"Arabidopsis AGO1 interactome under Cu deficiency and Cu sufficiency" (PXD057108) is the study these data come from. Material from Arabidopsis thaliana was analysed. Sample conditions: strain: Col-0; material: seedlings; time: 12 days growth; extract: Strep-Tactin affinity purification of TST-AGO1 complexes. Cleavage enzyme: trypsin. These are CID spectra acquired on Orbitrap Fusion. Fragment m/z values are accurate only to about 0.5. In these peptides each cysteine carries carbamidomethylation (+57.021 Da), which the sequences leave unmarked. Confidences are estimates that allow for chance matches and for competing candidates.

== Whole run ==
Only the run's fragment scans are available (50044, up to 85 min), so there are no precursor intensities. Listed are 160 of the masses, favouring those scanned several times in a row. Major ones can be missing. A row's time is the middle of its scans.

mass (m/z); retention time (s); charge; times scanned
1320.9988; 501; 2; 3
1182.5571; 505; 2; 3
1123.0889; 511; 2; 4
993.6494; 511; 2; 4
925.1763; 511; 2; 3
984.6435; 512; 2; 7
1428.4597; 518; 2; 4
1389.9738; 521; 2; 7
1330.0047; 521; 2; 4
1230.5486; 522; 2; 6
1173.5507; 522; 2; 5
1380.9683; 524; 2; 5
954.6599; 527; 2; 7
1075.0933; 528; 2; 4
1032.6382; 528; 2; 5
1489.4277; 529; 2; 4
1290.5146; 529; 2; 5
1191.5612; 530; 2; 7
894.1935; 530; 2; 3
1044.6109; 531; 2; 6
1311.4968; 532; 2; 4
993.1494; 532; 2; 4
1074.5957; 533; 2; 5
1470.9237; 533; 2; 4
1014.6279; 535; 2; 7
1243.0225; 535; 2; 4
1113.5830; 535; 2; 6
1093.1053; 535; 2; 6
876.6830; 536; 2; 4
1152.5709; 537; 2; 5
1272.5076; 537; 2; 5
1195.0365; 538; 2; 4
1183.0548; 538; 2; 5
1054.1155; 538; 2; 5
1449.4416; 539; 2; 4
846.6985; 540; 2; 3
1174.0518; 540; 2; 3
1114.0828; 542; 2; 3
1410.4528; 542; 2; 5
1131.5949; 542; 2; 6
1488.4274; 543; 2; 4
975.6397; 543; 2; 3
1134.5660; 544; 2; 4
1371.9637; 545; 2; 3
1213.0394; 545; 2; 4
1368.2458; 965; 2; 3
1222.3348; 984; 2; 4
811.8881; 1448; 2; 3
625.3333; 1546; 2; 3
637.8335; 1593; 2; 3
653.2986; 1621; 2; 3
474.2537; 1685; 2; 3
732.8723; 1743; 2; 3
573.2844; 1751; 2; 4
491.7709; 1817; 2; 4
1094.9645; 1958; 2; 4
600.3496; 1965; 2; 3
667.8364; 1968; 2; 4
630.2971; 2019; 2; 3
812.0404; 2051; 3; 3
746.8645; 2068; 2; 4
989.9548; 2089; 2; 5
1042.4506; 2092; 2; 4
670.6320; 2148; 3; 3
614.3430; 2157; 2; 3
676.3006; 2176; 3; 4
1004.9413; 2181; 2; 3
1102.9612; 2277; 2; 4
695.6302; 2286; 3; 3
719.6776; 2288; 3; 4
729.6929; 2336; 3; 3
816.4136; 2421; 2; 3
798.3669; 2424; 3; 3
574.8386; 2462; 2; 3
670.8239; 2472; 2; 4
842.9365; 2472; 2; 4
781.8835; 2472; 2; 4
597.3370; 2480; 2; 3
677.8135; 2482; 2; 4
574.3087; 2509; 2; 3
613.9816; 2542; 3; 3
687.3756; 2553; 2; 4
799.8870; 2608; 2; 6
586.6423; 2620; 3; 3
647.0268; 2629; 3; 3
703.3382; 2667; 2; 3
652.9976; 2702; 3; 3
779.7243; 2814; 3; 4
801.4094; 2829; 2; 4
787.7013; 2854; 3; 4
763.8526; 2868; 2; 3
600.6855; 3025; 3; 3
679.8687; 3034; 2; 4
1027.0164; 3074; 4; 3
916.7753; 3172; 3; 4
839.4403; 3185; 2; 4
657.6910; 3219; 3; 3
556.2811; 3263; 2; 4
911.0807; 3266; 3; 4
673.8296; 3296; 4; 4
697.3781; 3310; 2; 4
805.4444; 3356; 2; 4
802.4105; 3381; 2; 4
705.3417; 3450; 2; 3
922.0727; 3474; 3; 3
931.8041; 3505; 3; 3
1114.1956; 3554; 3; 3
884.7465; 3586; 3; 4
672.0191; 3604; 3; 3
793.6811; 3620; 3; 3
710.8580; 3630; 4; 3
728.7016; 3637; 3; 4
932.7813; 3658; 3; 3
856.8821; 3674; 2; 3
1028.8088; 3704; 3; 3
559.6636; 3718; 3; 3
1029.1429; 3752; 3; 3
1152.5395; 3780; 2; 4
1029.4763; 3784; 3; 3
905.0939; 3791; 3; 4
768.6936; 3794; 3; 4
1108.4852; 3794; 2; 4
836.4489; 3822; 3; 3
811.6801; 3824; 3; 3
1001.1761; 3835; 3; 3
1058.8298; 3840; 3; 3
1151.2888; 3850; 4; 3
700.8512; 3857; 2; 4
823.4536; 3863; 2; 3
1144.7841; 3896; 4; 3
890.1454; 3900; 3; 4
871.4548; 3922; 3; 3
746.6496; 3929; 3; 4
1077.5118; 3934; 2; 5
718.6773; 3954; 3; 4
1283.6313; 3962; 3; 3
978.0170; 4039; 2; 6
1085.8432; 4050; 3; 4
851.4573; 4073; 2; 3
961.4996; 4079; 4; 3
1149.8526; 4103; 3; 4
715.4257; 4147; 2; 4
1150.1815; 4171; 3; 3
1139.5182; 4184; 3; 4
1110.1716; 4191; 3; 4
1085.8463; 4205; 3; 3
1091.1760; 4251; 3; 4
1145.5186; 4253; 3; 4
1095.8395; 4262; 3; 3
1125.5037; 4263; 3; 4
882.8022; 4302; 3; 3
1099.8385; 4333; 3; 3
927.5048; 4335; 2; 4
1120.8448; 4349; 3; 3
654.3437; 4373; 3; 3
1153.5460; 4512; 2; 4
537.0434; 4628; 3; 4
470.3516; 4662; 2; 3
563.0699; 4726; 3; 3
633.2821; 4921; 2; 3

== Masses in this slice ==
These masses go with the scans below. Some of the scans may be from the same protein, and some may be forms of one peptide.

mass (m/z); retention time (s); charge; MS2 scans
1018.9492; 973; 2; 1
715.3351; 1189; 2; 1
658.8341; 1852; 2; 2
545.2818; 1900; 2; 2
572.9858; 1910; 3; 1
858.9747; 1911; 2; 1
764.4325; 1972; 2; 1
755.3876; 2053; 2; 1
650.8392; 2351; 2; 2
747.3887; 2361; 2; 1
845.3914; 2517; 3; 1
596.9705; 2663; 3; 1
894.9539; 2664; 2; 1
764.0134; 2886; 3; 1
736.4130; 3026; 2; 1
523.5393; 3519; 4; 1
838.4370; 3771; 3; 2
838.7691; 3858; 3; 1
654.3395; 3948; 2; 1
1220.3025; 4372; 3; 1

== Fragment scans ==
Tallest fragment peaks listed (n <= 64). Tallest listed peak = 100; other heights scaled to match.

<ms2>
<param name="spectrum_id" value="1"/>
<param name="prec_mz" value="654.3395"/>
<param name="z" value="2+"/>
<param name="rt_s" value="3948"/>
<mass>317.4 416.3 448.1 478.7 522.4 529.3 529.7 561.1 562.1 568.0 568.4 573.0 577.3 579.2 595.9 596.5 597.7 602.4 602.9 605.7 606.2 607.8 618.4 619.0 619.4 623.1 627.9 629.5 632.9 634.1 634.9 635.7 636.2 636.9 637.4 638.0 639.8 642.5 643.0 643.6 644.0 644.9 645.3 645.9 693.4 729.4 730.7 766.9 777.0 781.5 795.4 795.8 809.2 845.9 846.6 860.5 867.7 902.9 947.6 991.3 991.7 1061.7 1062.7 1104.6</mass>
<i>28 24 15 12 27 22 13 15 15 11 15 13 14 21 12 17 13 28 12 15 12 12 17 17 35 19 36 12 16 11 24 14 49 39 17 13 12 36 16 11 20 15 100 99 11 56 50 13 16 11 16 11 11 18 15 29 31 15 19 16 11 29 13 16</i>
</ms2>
Candidates, best first:
- DMNSMTVLVLGK (prob. 0.99)
From: Translocase of chloroplast 33, chloroplastic (TOC33, O23680)
Annotation: 645.3 -> precursor-H2O++; 729.4 -> y7; 860.5 -> y8; 1061.7 -> y10; 317.4 -> y3; 416.3 -> y4; 529.3 -> y5; 579.2 -> b5; 947.6 -> y9; 1104.6 -> b10; 991.3 -> b9; 448.1 -> b4; 561.1 -> b5-H2O; 1062.7 -> y10 isotope

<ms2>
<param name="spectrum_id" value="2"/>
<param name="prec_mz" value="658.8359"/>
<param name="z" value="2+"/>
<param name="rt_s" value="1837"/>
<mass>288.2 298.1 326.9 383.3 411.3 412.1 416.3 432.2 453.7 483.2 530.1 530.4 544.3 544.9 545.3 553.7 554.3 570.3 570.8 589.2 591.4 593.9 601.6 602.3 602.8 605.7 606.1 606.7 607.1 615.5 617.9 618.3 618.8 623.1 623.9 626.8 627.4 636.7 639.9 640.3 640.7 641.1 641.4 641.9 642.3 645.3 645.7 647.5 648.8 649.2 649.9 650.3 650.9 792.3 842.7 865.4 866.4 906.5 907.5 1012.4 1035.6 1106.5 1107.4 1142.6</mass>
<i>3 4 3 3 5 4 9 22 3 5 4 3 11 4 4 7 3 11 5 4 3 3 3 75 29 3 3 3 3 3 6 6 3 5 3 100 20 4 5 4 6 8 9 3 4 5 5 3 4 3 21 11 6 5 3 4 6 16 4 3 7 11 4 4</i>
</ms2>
Candidates, best first:
- LPAENM[+15.9949]TQQIR (prob. 0.99)
From: PB1 domain-containing protein (AN1_LOCUS7164, A0A654EQW2)
Annotation: 602.3 -> y10++; 649.9 -> precursor-H2O++; 627.4 -> y5-H2O; 906.5 -> y7; 1106.5 -> y9; 544.3 -> y4; 416.3 -> y3; 1035.6 -> y8; 645.3 -> y5; 792.3 -> y6; 411.3 -> b4; 1142.6 -> b10; 1107.4 -> y9 isotope; 907.5 -> y7 isotope; 288.2 -> y2; 383.3 -> a4; 1012.4 -> b9-NH3

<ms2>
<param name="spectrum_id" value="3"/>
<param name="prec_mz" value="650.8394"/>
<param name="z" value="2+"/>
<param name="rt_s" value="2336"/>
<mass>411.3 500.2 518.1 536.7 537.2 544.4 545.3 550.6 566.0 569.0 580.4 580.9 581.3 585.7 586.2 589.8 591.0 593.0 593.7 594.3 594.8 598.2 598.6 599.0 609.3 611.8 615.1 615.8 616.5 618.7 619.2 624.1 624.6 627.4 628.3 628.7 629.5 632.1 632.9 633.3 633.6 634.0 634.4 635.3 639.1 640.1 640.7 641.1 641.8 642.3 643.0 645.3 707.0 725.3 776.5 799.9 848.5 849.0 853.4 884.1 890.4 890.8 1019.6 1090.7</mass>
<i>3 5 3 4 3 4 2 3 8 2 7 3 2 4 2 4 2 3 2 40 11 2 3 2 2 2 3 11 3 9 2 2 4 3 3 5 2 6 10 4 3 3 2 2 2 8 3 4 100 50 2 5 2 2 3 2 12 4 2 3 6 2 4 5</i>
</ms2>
Compared with scan 2, this peptide measures about 15.99 Da lighter. Shared peaks include scan 2's b4, y4 and y5. Shifted by that mass, divided by the ion's charge: scan 2's y6 to 776.5, y7 to 890.4, y8 to 1019.6, y9 to 1090.7, y10++ to 594.3.
Candidates, best first:
- LPAENMTQQIR (prob. 0.99)
From: PB1 domain-containing protein (AN1_LOCUS7164, A0A654EQW2)
Annotation: 641.8 -> precursor-H2O++; 594.3 -> y10++; 890.4 -> y7; 645.3 -> y5; 1090.7 -> y9; 1019.6 -> y8; 544.4 -> y4; 776.5 -> y6; 627.4 -> y5-H2O; 411.3 -> b4; 545.3 -> y4 isotope

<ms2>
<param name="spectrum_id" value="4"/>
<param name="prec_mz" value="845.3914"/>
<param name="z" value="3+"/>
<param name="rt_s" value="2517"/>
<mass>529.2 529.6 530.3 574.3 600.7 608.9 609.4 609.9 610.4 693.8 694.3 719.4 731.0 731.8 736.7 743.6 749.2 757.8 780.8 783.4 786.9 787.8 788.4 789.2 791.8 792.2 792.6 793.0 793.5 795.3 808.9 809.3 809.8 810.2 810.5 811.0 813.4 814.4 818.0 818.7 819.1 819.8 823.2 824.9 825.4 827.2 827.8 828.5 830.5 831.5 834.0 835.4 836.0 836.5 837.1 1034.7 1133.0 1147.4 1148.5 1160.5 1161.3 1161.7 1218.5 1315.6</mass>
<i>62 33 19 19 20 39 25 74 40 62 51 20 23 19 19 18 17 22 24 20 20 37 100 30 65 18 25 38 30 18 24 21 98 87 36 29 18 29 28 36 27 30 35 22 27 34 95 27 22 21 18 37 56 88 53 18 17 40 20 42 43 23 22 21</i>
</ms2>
Candidates, best first:
- SRTTDGWDDLPAPSGGGGGGGGSAVSSK via the M+1 peak (prob. 0.60)
From: PB1 domain-containing protein (AN1_LOCUS7164, A0A654EQW2), if the peptide is right
Annotation: 609.9 -> y16++; 693.8 -> y18++; 836.0 -> b17++; 1147.4 -> b10; 1218.5 -> y16; 1315.6 -> b12; 1148.5 -> b10 isotope; 574.3 -> b10++; 749.2 -> y9

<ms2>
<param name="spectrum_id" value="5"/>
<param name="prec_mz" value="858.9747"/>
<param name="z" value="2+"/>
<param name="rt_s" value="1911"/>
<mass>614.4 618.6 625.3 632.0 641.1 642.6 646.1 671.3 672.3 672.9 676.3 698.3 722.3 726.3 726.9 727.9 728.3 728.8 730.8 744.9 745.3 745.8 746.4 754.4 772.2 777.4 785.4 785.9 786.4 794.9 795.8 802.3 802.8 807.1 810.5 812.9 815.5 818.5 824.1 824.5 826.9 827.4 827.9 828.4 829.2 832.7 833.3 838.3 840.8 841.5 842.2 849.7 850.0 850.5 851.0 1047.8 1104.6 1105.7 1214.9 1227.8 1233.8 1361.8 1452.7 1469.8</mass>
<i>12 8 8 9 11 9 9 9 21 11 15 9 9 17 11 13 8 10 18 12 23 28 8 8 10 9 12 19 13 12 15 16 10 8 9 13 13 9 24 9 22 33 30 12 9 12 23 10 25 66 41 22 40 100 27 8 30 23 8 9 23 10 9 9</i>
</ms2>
Candidates, best first:
- EKVQKGEELSVIETK (prob. 0.99)
From: Magnesium-chelatase subunit ChlI-2, chloroplastic (CHLI2, Q5XF33)
Annotation: 850.0 -> precursor-H2O++; 1104.6 -> y10; 1105.7 -> y10 isotope; 676.3 -> y6; 1227.8 -> b11; 1469.8 -> b13; 1452.7 -> b13-NH3; 1047.8 -> y9

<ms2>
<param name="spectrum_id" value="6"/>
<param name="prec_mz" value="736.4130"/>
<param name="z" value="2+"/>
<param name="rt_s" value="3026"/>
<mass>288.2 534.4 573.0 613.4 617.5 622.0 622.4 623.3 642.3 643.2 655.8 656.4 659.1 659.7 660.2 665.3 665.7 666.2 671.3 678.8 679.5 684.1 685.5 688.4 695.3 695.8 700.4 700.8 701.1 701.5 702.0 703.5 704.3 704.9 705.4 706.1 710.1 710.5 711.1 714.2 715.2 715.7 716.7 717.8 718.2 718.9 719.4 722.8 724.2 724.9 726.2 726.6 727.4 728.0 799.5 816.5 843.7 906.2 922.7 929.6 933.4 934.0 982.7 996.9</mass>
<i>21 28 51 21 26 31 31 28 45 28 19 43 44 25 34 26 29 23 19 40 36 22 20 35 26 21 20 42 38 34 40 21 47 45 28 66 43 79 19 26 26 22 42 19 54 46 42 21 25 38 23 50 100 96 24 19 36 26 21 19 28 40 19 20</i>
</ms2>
Candidates, best first:
- DIVSQLQAGVKDAK (prob. 0.99)
From: Dolichyl-diphosphooligosaccharide--protein glycosyltransferase subunit 2 (RPN2, Q93Z16)
Annotation: 727.4 -> precursor-H2O++; 573.0 -> y11++; 656.4 -> b6; 688.4 -> y7; 622.4 -> y12++; 617.5 -> y6; 799.5 -> y8-NH3; 929.6 -> y9; 816.5 -> y8

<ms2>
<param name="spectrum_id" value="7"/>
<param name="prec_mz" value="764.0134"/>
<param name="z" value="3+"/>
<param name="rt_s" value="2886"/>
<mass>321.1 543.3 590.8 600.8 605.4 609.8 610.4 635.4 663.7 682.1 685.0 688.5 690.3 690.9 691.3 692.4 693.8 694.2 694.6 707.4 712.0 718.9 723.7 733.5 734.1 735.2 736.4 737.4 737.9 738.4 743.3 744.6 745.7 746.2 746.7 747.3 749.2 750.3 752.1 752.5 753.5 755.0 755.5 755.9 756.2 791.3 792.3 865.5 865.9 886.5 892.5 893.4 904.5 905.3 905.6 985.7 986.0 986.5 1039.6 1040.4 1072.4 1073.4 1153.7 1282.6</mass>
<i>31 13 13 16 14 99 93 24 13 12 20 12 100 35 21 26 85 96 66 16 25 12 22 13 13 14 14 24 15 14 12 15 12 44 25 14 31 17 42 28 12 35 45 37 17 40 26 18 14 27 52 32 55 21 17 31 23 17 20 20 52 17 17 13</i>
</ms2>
Candidates, best first:
- TTDGWDDLPAPSGGGGGGGGSAVSSK (prob. 0.90)
From: PB1 domain-containing protein (AN1_LOCUS7164, A0A654EQW2)
Annotation: 609.8 -> y16++; 694.2 -> y18++; 904.5 -> b8; 1072.4 -> b10 or b25++; 791.3 -> b7; 749.2 -> y9; 985.7 -> b23++; 321.1 -> y3; 792.3 -> b7 isotope; 692.4 -> y8; 635.4 -> y7; 685.0 -> y18-H2O++; 865.5 -> y21++; 743.3 -> b16++

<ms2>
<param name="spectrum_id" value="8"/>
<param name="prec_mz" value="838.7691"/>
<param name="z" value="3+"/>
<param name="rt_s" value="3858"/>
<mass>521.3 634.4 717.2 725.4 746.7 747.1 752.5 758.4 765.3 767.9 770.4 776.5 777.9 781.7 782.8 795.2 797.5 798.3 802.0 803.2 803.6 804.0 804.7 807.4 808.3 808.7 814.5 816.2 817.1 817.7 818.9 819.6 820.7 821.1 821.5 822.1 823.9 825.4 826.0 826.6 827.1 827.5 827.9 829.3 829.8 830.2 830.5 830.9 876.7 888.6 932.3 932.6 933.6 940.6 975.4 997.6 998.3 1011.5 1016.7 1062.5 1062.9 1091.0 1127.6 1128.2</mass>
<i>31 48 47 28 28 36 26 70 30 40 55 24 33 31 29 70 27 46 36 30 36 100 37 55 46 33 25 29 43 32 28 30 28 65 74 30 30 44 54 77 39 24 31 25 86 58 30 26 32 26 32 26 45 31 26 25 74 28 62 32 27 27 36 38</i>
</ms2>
Candidates, best first:
- LFLFTSKPEATQSMGQ[+0.9840]ILESSAK (prob. 0.30)
- LFLFTSKPEATQ[+0.9840]SMGQILESSAK (prob. 0.15)
From: PB1 domain-containing protein (AN1_LOCUS7164, A0A654EQW2), if the peptide is right
Annotation (top candidate): 634.4 -> y6; 933.6 -> y9; 1127.6 -> y21++; 876.7 -> y8; 521.3 -> y5 or b4; 997.6 -> y19++ or b18++

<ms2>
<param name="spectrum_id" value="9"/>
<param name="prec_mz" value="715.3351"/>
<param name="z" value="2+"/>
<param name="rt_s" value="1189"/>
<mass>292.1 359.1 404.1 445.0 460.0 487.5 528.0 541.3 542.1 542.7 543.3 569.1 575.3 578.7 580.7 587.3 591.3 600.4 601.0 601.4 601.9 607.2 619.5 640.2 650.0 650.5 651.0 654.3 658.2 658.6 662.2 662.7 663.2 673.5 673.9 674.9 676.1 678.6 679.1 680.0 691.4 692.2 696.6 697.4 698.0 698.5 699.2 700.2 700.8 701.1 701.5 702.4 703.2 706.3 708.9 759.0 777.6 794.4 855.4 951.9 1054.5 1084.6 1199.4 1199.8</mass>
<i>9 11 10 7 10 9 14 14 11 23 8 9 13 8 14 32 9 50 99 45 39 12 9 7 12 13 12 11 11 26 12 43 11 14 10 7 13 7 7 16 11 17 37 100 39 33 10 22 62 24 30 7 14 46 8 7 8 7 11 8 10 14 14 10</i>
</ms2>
Candidates, best first:
- MVDGSYSDDKGKK (prob. 0.99)
From: Translocase of chloroplast 33, chloroplastic (TOC33, O23680)
Annotation: 600.4 -> y11++; 706.3 -> precursor-H2O++; 542.7 -> y10++; 1084.6 -> y10; 1199.4 -> y11; 575.3 -> y5; 650.0 -> y12++; 855.4 -> b8; 777.6 -> y7

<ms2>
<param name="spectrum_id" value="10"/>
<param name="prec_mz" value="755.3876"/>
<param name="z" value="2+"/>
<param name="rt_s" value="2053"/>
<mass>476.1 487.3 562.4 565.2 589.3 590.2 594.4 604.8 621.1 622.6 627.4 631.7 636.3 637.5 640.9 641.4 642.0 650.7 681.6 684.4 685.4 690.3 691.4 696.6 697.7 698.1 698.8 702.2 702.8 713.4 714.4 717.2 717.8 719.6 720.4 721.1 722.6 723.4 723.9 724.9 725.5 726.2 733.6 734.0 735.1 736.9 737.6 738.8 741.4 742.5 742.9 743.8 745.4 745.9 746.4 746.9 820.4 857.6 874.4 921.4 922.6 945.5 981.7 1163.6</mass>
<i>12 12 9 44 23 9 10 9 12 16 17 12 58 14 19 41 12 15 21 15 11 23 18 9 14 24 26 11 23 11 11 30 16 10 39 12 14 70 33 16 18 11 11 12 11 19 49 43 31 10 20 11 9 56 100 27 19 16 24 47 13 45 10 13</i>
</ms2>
Candidates, best first:
- MSKEITALAPSSM[+15.9949]K (prob. 0.90)
From: Actin-7 (ACT7, P53492) (or a close relative)
Annotation: 746.4 -> precursor-H2O++; 636.3 -> y6; 921.4 -> y9; 945.5 -> b9; 565.2 -> y5; 874.4 -> b8; 589.3 -> b5; 690.3 -> b6; 820.4 -> y8; 637.5 -> y6 isotope; 922.6 -> y9 isotope; 1163.6 -> y11; 476.1 -> b4; 590.2 -> b5 isotope

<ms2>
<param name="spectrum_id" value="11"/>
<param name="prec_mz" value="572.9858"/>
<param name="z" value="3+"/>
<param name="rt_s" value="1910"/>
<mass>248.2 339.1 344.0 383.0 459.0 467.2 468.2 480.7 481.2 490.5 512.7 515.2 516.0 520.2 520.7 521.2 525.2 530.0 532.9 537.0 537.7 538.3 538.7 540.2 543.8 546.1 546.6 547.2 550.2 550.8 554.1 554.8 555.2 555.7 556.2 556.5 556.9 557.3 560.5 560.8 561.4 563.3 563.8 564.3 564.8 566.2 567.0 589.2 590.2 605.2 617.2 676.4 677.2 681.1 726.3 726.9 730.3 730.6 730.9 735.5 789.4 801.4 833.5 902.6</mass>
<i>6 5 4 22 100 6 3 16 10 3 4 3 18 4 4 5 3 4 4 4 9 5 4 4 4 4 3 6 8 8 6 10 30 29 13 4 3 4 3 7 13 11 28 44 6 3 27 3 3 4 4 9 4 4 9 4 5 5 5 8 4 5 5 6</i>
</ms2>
Candidates, best first:
- EKVQKGEELSVIETK (prob. 0.99)
From: Magnesium-chelatase subunit ChlI-2, chloroplastic (CHLI2, Q5XF33)
Annotation: 564.3 -> b10++; 555.7 -> b10-H2O++; 567.0 -> precursor-H2O+++; 676.4 -> y6; 248.2 -> y2; 730.6 -> y13++; 681.1 -> y12++; 789.4 -> y7; 589.2 -> y5

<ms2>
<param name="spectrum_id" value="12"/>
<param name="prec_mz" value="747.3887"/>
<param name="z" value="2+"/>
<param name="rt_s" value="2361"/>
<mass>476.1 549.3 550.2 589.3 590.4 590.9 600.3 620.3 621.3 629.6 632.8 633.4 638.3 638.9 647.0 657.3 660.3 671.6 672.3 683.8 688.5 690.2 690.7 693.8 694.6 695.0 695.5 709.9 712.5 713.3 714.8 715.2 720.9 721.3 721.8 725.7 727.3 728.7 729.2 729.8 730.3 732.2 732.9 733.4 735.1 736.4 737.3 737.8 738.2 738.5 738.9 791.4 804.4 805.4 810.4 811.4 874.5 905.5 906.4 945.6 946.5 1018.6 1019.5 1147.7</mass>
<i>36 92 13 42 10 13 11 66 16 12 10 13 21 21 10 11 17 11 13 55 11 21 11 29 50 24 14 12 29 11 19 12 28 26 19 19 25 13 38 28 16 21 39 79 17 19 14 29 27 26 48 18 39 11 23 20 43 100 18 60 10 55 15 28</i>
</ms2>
Compared with scan 10, this peptide measures about 16.00 Da lighter. Shared peaks include scan 10's b4, b5, b6, b8 and b9. Moved by the same mass: scan 10's y5 to 549.3, y6 to 620.3, y8 to 804.4, y9 to 905.5, y11 to 1147.7.
Candidates, best first:
- MSKEITALAPSSMK (prob. 0.99)
From: Actin-7 (ACT7, P53492) (or a close relative)
Annotation: 905.5 -> y9; 549.3 -> y5; 733.4 -> y7; 620.3 -> y6; 945.6 -> b9; 1018.6 -> y10; 874.5 -> b8; 589.3 -> b5; 804.4 -> y8; 476.1 -> b4; 1147.7 -> y11; 738.5 -> precursor-H2O++; 638.3 -> y12++; 690.2 -> b6; 906.4 -> y9 isotope; 621.3 -> y6 isotope; 1019.5 -> y10 isotope; 550.2 -> y5 isotope; 672.3 -> b6-H2O; 805.4 -> y8 isotope; 946.5 -> b9 isotope; 590.4 -> b5 isotope

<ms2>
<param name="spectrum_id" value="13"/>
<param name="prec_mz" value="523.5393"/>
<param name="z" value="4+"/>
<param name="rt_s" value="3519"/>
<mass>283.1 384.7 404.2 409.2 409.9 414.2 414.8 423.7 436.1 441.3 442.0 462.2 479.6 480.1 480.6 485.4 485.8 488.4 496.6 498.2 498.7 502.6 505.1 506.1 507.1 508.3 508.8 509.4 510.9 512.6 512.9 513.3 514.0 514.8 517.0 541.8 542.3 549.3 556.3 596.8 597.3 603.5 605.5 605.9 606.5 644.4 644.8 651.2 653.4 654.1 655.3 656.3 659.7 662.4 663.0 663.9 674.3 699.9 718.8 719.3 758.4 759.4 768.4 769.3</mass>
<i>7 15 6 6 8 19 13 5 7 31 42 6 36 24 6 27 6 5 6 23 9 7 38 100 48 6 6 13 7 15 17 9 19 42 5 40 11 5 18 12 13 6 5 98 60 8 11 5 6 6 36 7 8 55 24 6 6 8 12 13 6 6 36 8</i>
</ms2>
Candidates, best first:
- AADQGLVILQSPTVGYFRR (prob. 0.90)
From: Is a member of the PF|00364 Biotin-requiring enzymes family (BLP1, Q8VZ68)
Annotation: 605.9 -> y10++; 662.4 -> y11++; 541.8 -> y9++; 505.1 -> b10++; 768.4 -> b8 or y13++; 655.3 -> b7; 441.3 -> b9++; 556.3 -> b6; 512.9 -> y13+++; 719.3 -> y12++; 656.3 -> b7 isotope

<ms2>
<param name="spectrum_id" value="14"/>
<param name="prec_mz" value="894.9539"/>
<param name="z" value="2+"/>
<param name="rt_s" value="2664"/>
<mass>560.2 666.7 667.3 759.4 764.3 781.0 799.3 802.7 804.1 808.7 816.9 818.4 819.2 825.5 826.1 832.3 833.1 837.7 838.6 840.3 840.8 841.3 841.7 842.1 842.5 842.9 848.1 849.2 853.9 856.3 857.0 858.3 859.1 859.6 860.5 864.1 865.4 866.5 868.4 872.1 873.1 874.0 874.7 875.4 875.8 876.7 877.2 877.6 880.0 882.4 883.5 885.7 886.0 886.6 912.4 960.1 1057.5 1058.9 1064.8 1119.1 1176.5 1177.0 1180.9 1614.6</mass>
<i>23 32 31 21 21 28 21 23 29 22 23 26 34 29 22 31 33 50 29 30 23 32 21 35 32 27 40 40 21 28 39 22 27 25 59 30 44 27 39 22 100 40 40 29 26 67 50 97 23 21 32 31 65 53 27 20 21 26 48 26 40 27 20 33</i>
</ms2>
Candidates, best first:
- ILTERGYMFTTTAER (prob. 0.90)
From: Actin-7 (ACT7, P53492) (or a close relative)
Annotation: 886.0 -> precursor-H2O++; 1176.5 -> y10; 1614.6 -> b14; 666.7 -> y11++; 825.5 -> y7; 560.2 -> y9++ or y5-NH3

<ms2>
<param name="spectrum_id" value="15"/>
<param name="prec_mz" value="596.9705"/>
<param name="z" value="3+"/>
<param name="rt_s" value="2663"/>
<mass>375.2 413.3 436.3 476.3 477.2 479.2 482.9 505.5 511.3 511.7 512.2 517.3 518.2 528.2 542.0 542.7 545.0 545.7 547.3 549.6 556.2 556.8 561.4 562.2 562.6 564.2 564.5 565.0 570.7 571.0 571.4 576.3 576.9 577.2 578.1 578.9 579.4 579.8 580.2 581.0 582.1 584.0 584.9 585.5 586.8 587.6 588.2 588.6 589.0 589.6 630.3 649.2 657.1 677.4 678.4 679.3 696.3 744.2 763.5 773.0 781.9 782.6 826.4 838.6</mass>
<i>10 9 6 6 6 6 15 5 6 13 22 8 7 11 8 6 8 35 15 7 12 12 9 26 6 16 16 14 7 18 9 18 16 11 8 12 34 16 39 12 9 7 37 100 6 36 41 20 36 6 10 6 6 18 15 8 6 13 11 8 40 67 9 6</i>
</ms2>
Candidates, best first:
- ILTERGYMFTTTAER (prob. 0.99)
From: Actin-7 (ACT7, P53492) (or a close relative)
Annotation: 781.9 -> y13++; 589.0 -> y10++; 482.9 -> b8++; 375.2 -> y3; 413.3 -> y7++; 476.3 -> y4; 838.6 -> y14++

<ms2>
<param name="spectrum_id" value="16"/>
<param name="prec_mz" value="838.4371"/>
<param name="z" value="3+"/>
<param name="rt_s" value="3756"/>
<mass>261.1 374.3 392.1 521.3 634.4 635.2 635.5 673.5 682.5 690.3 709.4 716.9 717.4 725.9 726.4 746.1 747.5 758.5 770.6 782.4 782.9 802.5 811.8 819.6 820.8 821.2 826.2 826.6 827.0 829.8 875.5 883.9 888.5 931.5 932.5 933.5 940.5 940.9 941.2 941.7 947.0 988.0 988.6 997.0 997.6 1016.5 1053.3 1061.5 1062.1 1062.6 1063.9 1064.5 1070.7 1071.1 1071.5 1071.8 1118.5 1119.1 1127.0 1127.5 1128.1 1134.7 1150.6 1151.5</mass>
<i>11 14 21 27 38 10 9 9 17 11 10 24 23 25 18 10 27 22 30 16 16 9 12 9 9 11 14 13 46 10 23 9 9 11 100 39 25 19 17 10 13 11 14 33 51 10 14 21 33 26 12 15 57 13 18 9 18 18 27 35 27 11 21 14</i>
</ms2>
Candidates, best first:
- LFLFTSKPEATQSMGQILESSAK (prob. 0.99)
From: PB1 domain-containing protein (AN1_LOCUS7164, A0A654EQW2)
Annotation: 932.5 -> y9; 1070.7 -> y20++; 933.5 -> y9 isotope; 634.4 -> y6; 1127.5 -> y21++; 997.0 -> y19++ or b18++; 521.3 -> y5 or b4; 747.5 -> y7; 940.5 -> b17++; 725.9 -> y14++ or b13++; 716.9 -> b13-H2O++ or y14-H2O++; 875.5 -> y8; 1150.6 -> y11; 392.1 -> y4; 682.5 -> b12++; 1151.5 -> y11 isotope; 931.5 -> b17-H2O++; 988.0 -> b18-H2O++ or y19-H2O++; 261.1 -> b2 or y5++; 1134.7 -> b10; 709.4 -> b6; 635.2 -> y6 isotope; 673.5 -> b12-H2O++; 883.9 -> b16++

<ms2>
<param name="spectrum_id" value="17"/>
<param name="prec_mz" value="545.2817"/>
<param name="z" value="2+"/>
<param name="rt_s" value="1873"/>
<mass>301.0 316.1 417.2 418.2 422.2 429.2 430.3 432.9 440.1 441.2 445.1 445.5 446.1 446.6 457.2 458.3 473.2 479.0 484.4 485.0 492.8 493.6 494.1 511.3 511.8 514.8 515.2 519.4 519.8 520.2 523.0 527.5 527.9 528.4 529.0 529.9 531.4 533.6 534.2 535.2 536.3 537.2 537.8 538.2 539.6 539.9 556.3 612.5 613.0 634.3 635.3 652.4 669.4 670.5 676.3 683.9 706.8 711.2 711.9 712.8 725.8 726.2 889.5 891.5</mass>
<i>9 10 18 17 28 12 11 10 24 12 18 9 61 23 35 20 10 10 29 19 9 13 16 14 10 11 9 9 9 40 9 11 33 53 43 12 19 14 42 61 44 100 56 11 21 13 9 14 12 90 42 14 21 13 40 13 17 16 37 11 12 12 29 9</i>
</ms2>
Candidates, best first: no reliable match

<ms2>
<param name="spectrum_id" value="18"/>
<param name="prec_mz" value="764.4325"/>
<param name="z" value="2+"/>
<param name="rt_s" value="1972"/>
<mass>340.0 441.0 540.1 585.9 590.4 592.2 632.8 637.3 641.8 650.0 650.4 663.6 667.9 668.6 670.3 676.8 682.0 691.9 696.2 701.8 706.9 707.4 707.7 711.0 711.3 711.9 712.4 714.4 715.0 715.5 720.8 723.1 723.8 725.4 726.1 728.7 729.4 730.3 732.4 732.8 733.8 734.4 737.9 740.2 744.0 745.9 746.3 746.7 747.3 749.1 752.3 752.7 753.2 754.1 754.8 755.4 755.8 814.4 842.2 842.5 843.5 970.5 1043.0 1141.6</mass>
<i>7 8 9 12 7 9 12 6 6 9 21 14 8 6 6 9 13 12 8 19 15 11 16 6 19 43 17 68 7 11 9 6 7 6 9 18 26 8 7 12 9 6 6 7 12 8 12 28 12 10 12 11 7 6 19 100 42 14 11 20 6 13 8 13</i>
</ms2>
Candidates, best first:
- EVESLKKPFTPPR (prob. 0.90)
From: Stearoyl-[acyl-carrier-protein] 9-desaturase 7, chloroplastic (FAB2, O22832)
Annotation: 755.4 -> precursor-H2O++; 714.4 -> y6; 650.4 -> y11++; 842.5 -> y7; 814.4 -> b7; 970.5 -> y8; 1141.6 -> b10-H2O; 585.9 -> y10++; 340.0 -> b3-H2O; 843.5 -> y7 isotope

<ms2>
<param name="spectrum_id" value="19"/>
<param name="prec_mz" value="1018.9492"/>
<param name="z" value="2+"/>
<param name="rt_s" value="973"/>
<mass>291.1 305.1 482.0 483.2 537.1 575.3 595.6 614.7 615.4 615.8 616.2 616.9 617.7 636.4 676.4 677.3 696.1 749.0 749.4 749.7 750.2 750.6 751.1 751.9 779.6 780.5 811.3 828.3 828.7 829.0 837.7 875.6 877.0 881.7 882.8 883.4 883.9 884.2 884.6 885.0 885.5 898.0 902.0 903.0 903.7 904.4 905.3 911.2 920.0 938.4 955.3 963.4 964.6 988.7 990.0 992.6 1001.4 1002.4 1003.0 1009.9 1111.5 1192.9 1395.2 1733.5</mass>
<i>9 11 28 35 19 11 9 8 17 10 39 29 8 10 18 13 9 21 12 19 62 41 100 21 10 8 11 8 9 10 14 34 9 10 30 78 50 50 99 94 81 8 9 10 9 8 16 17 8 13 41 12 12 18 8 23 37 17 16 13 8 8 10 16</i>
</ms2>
Candidates, best first:
- SNSGDNNNRDGDDGSVKSAK (prob. 0.90)
From: PB1 domain-containing protein (AN1_LOCUS7164, A0A654EQW2)
Annotation: 676.4 -> y7; 1009.9 -> precursor-H2O++; 963.4 -> y10; 305.1 -> y3; 575.3 -> b6

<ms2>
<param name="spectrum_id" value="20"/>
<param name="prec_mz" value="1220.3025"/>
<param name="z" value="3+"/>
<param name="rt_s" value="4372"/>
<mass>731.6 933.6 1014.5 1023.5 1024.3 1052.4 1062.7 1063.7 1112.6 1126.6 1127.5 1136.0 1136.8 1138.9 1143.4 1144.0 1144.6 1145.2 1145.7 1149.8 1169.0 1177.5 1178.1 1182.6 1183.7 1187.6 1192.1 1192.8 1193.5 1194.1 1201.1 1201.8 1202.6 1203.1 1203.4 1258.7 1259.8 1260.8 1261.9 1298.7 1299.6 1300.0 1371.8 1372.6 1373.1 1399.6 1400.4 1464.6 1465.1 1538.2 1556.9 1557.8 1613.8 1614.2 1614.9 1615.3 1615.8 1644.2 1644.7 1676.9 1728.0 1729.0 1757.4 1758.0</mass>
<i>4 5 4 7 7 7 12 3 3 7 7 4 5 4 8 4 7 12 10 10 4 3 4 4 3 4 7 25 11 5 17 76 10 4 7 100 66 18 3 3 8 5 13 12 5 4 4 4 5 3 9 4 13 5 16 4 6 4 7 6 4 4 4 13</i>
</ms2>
Candidates, best first:
- EKDIVKEGQVLCYIEQLGGQIPVESDVSGEIVK (prob. 0.90)
From: Is a member of the PF|00364 Biotin-requiring enzymes family (BLP1, Q8VZ68)
Annotation: 1258.7 -> y12; 1259.8 -> y12 isotope; 1201.1 -> b21++; 1613.8 -> y16; 1371.8 -> y13; 1062.7 -> y10; 1372.6 -> y13 isotope; 1556.9 -> y15; 1023.5 -> b17++; 1126.6 -> b10; 933.6 -> y9; 731.6 -> y7; 1063.7 -> y10 isotope

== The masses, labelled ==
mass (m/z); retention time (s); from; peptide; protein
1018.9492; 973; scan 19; SNSGDNNNRDGDDGSVKSAK; PB1 domain-containing protein (A0A654EQW2)
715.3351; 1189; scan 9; MVDGSYSDDKGKK; TOC33
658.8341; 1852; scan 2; LPAENM[+15.9949]TQQIR; PB1 domain-containing protein (A0A654EQW2)
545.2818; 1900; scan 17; unknown; -
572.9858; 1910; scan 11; EKVQKGEELSVIETK; CHLI2
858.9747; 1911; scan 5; EKVQKGEELSVIETK; CHLI2
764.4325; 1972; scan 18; EVESLKKPFTPPR; FAB2
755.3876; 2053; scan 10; MSKEITALAPSSM[+15.9949]K; ACT7 (or a close relative)
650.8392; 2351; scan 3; LPAENMTQQIR; PB1 domain-containing protein (A0A654EQW2)
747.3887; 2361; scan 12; MSKEITALAPSSMK; ACT7 (or a close relative)
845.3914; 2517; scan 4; SRTTDGWDDLPAPSGGGGGGGGSAVSSK via the M+1 peak (uncertain); PB1 domain-containing protein (A0A654EQW2), if the peptide is right
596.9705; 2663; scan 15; ILTERGYMFTTTAER; ACT7 (or a close relative)
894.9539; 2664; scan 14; ILTERGYMFTTTAER; ACT7 (or a close relative)
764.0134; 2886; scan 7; TTDGWDDLPAPSGGGGGGGGSAVSSK; PB1 domain-containing protein (A0A654EQW2)
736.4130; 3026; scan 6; DIVSQLQAGVKDAK; RPN2
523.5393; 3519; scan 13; AADQGLVILQSPTVGYFRR; BLP1
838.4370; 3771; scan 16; LFLFTSKPEATQSMGQILESSAK; PB1 domain-containing protein (A0A654EQW2)
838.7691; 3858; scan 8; LFLFTSKPEATQSMGQ[+0.9840]ILESSAK (only a guess); PB1 domain-containing protein (A0A654EQW2), if the peptide is right
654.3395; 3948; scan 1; DMNSMTVLVLGK; TOC33
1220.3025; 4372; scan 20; EKDIVKEGQVLCYIEQLGGQIPVESDVSGEIVK; BLP1

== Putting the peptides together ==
- Scans 1 and 9: 2 peptides of Translocase of chloroplast 33, chloroplastic (TOC33, O23680). These scans cover residues 33-44 and 254-266 of its 297 residues.
- Scans 2, 3, 7, 16 and 19: 4 peptides of PB1 domain-containing protein (AN1_LOCUS7164, A0A654EQW2). These scans cover residues 49-74, 176-198, 238-257 and 705-715 of its 720 residues. Scans 4 and 8 may belong here too.
- Scans 10, 12, 14 and 15: 2 peptides of Actin-7 (ACT7, P53492). These scans cover residues 194-208 and 315-328 of its 377 residues. Each could also come from a close relative.
- Scans 13 and 20: 2 peptides of Is a member of the PF|00364 Biotin-requiring enzymes family (BLP1, Q8VZ68). These scans cover residues 180-198 and 213-245 of its 274 residues.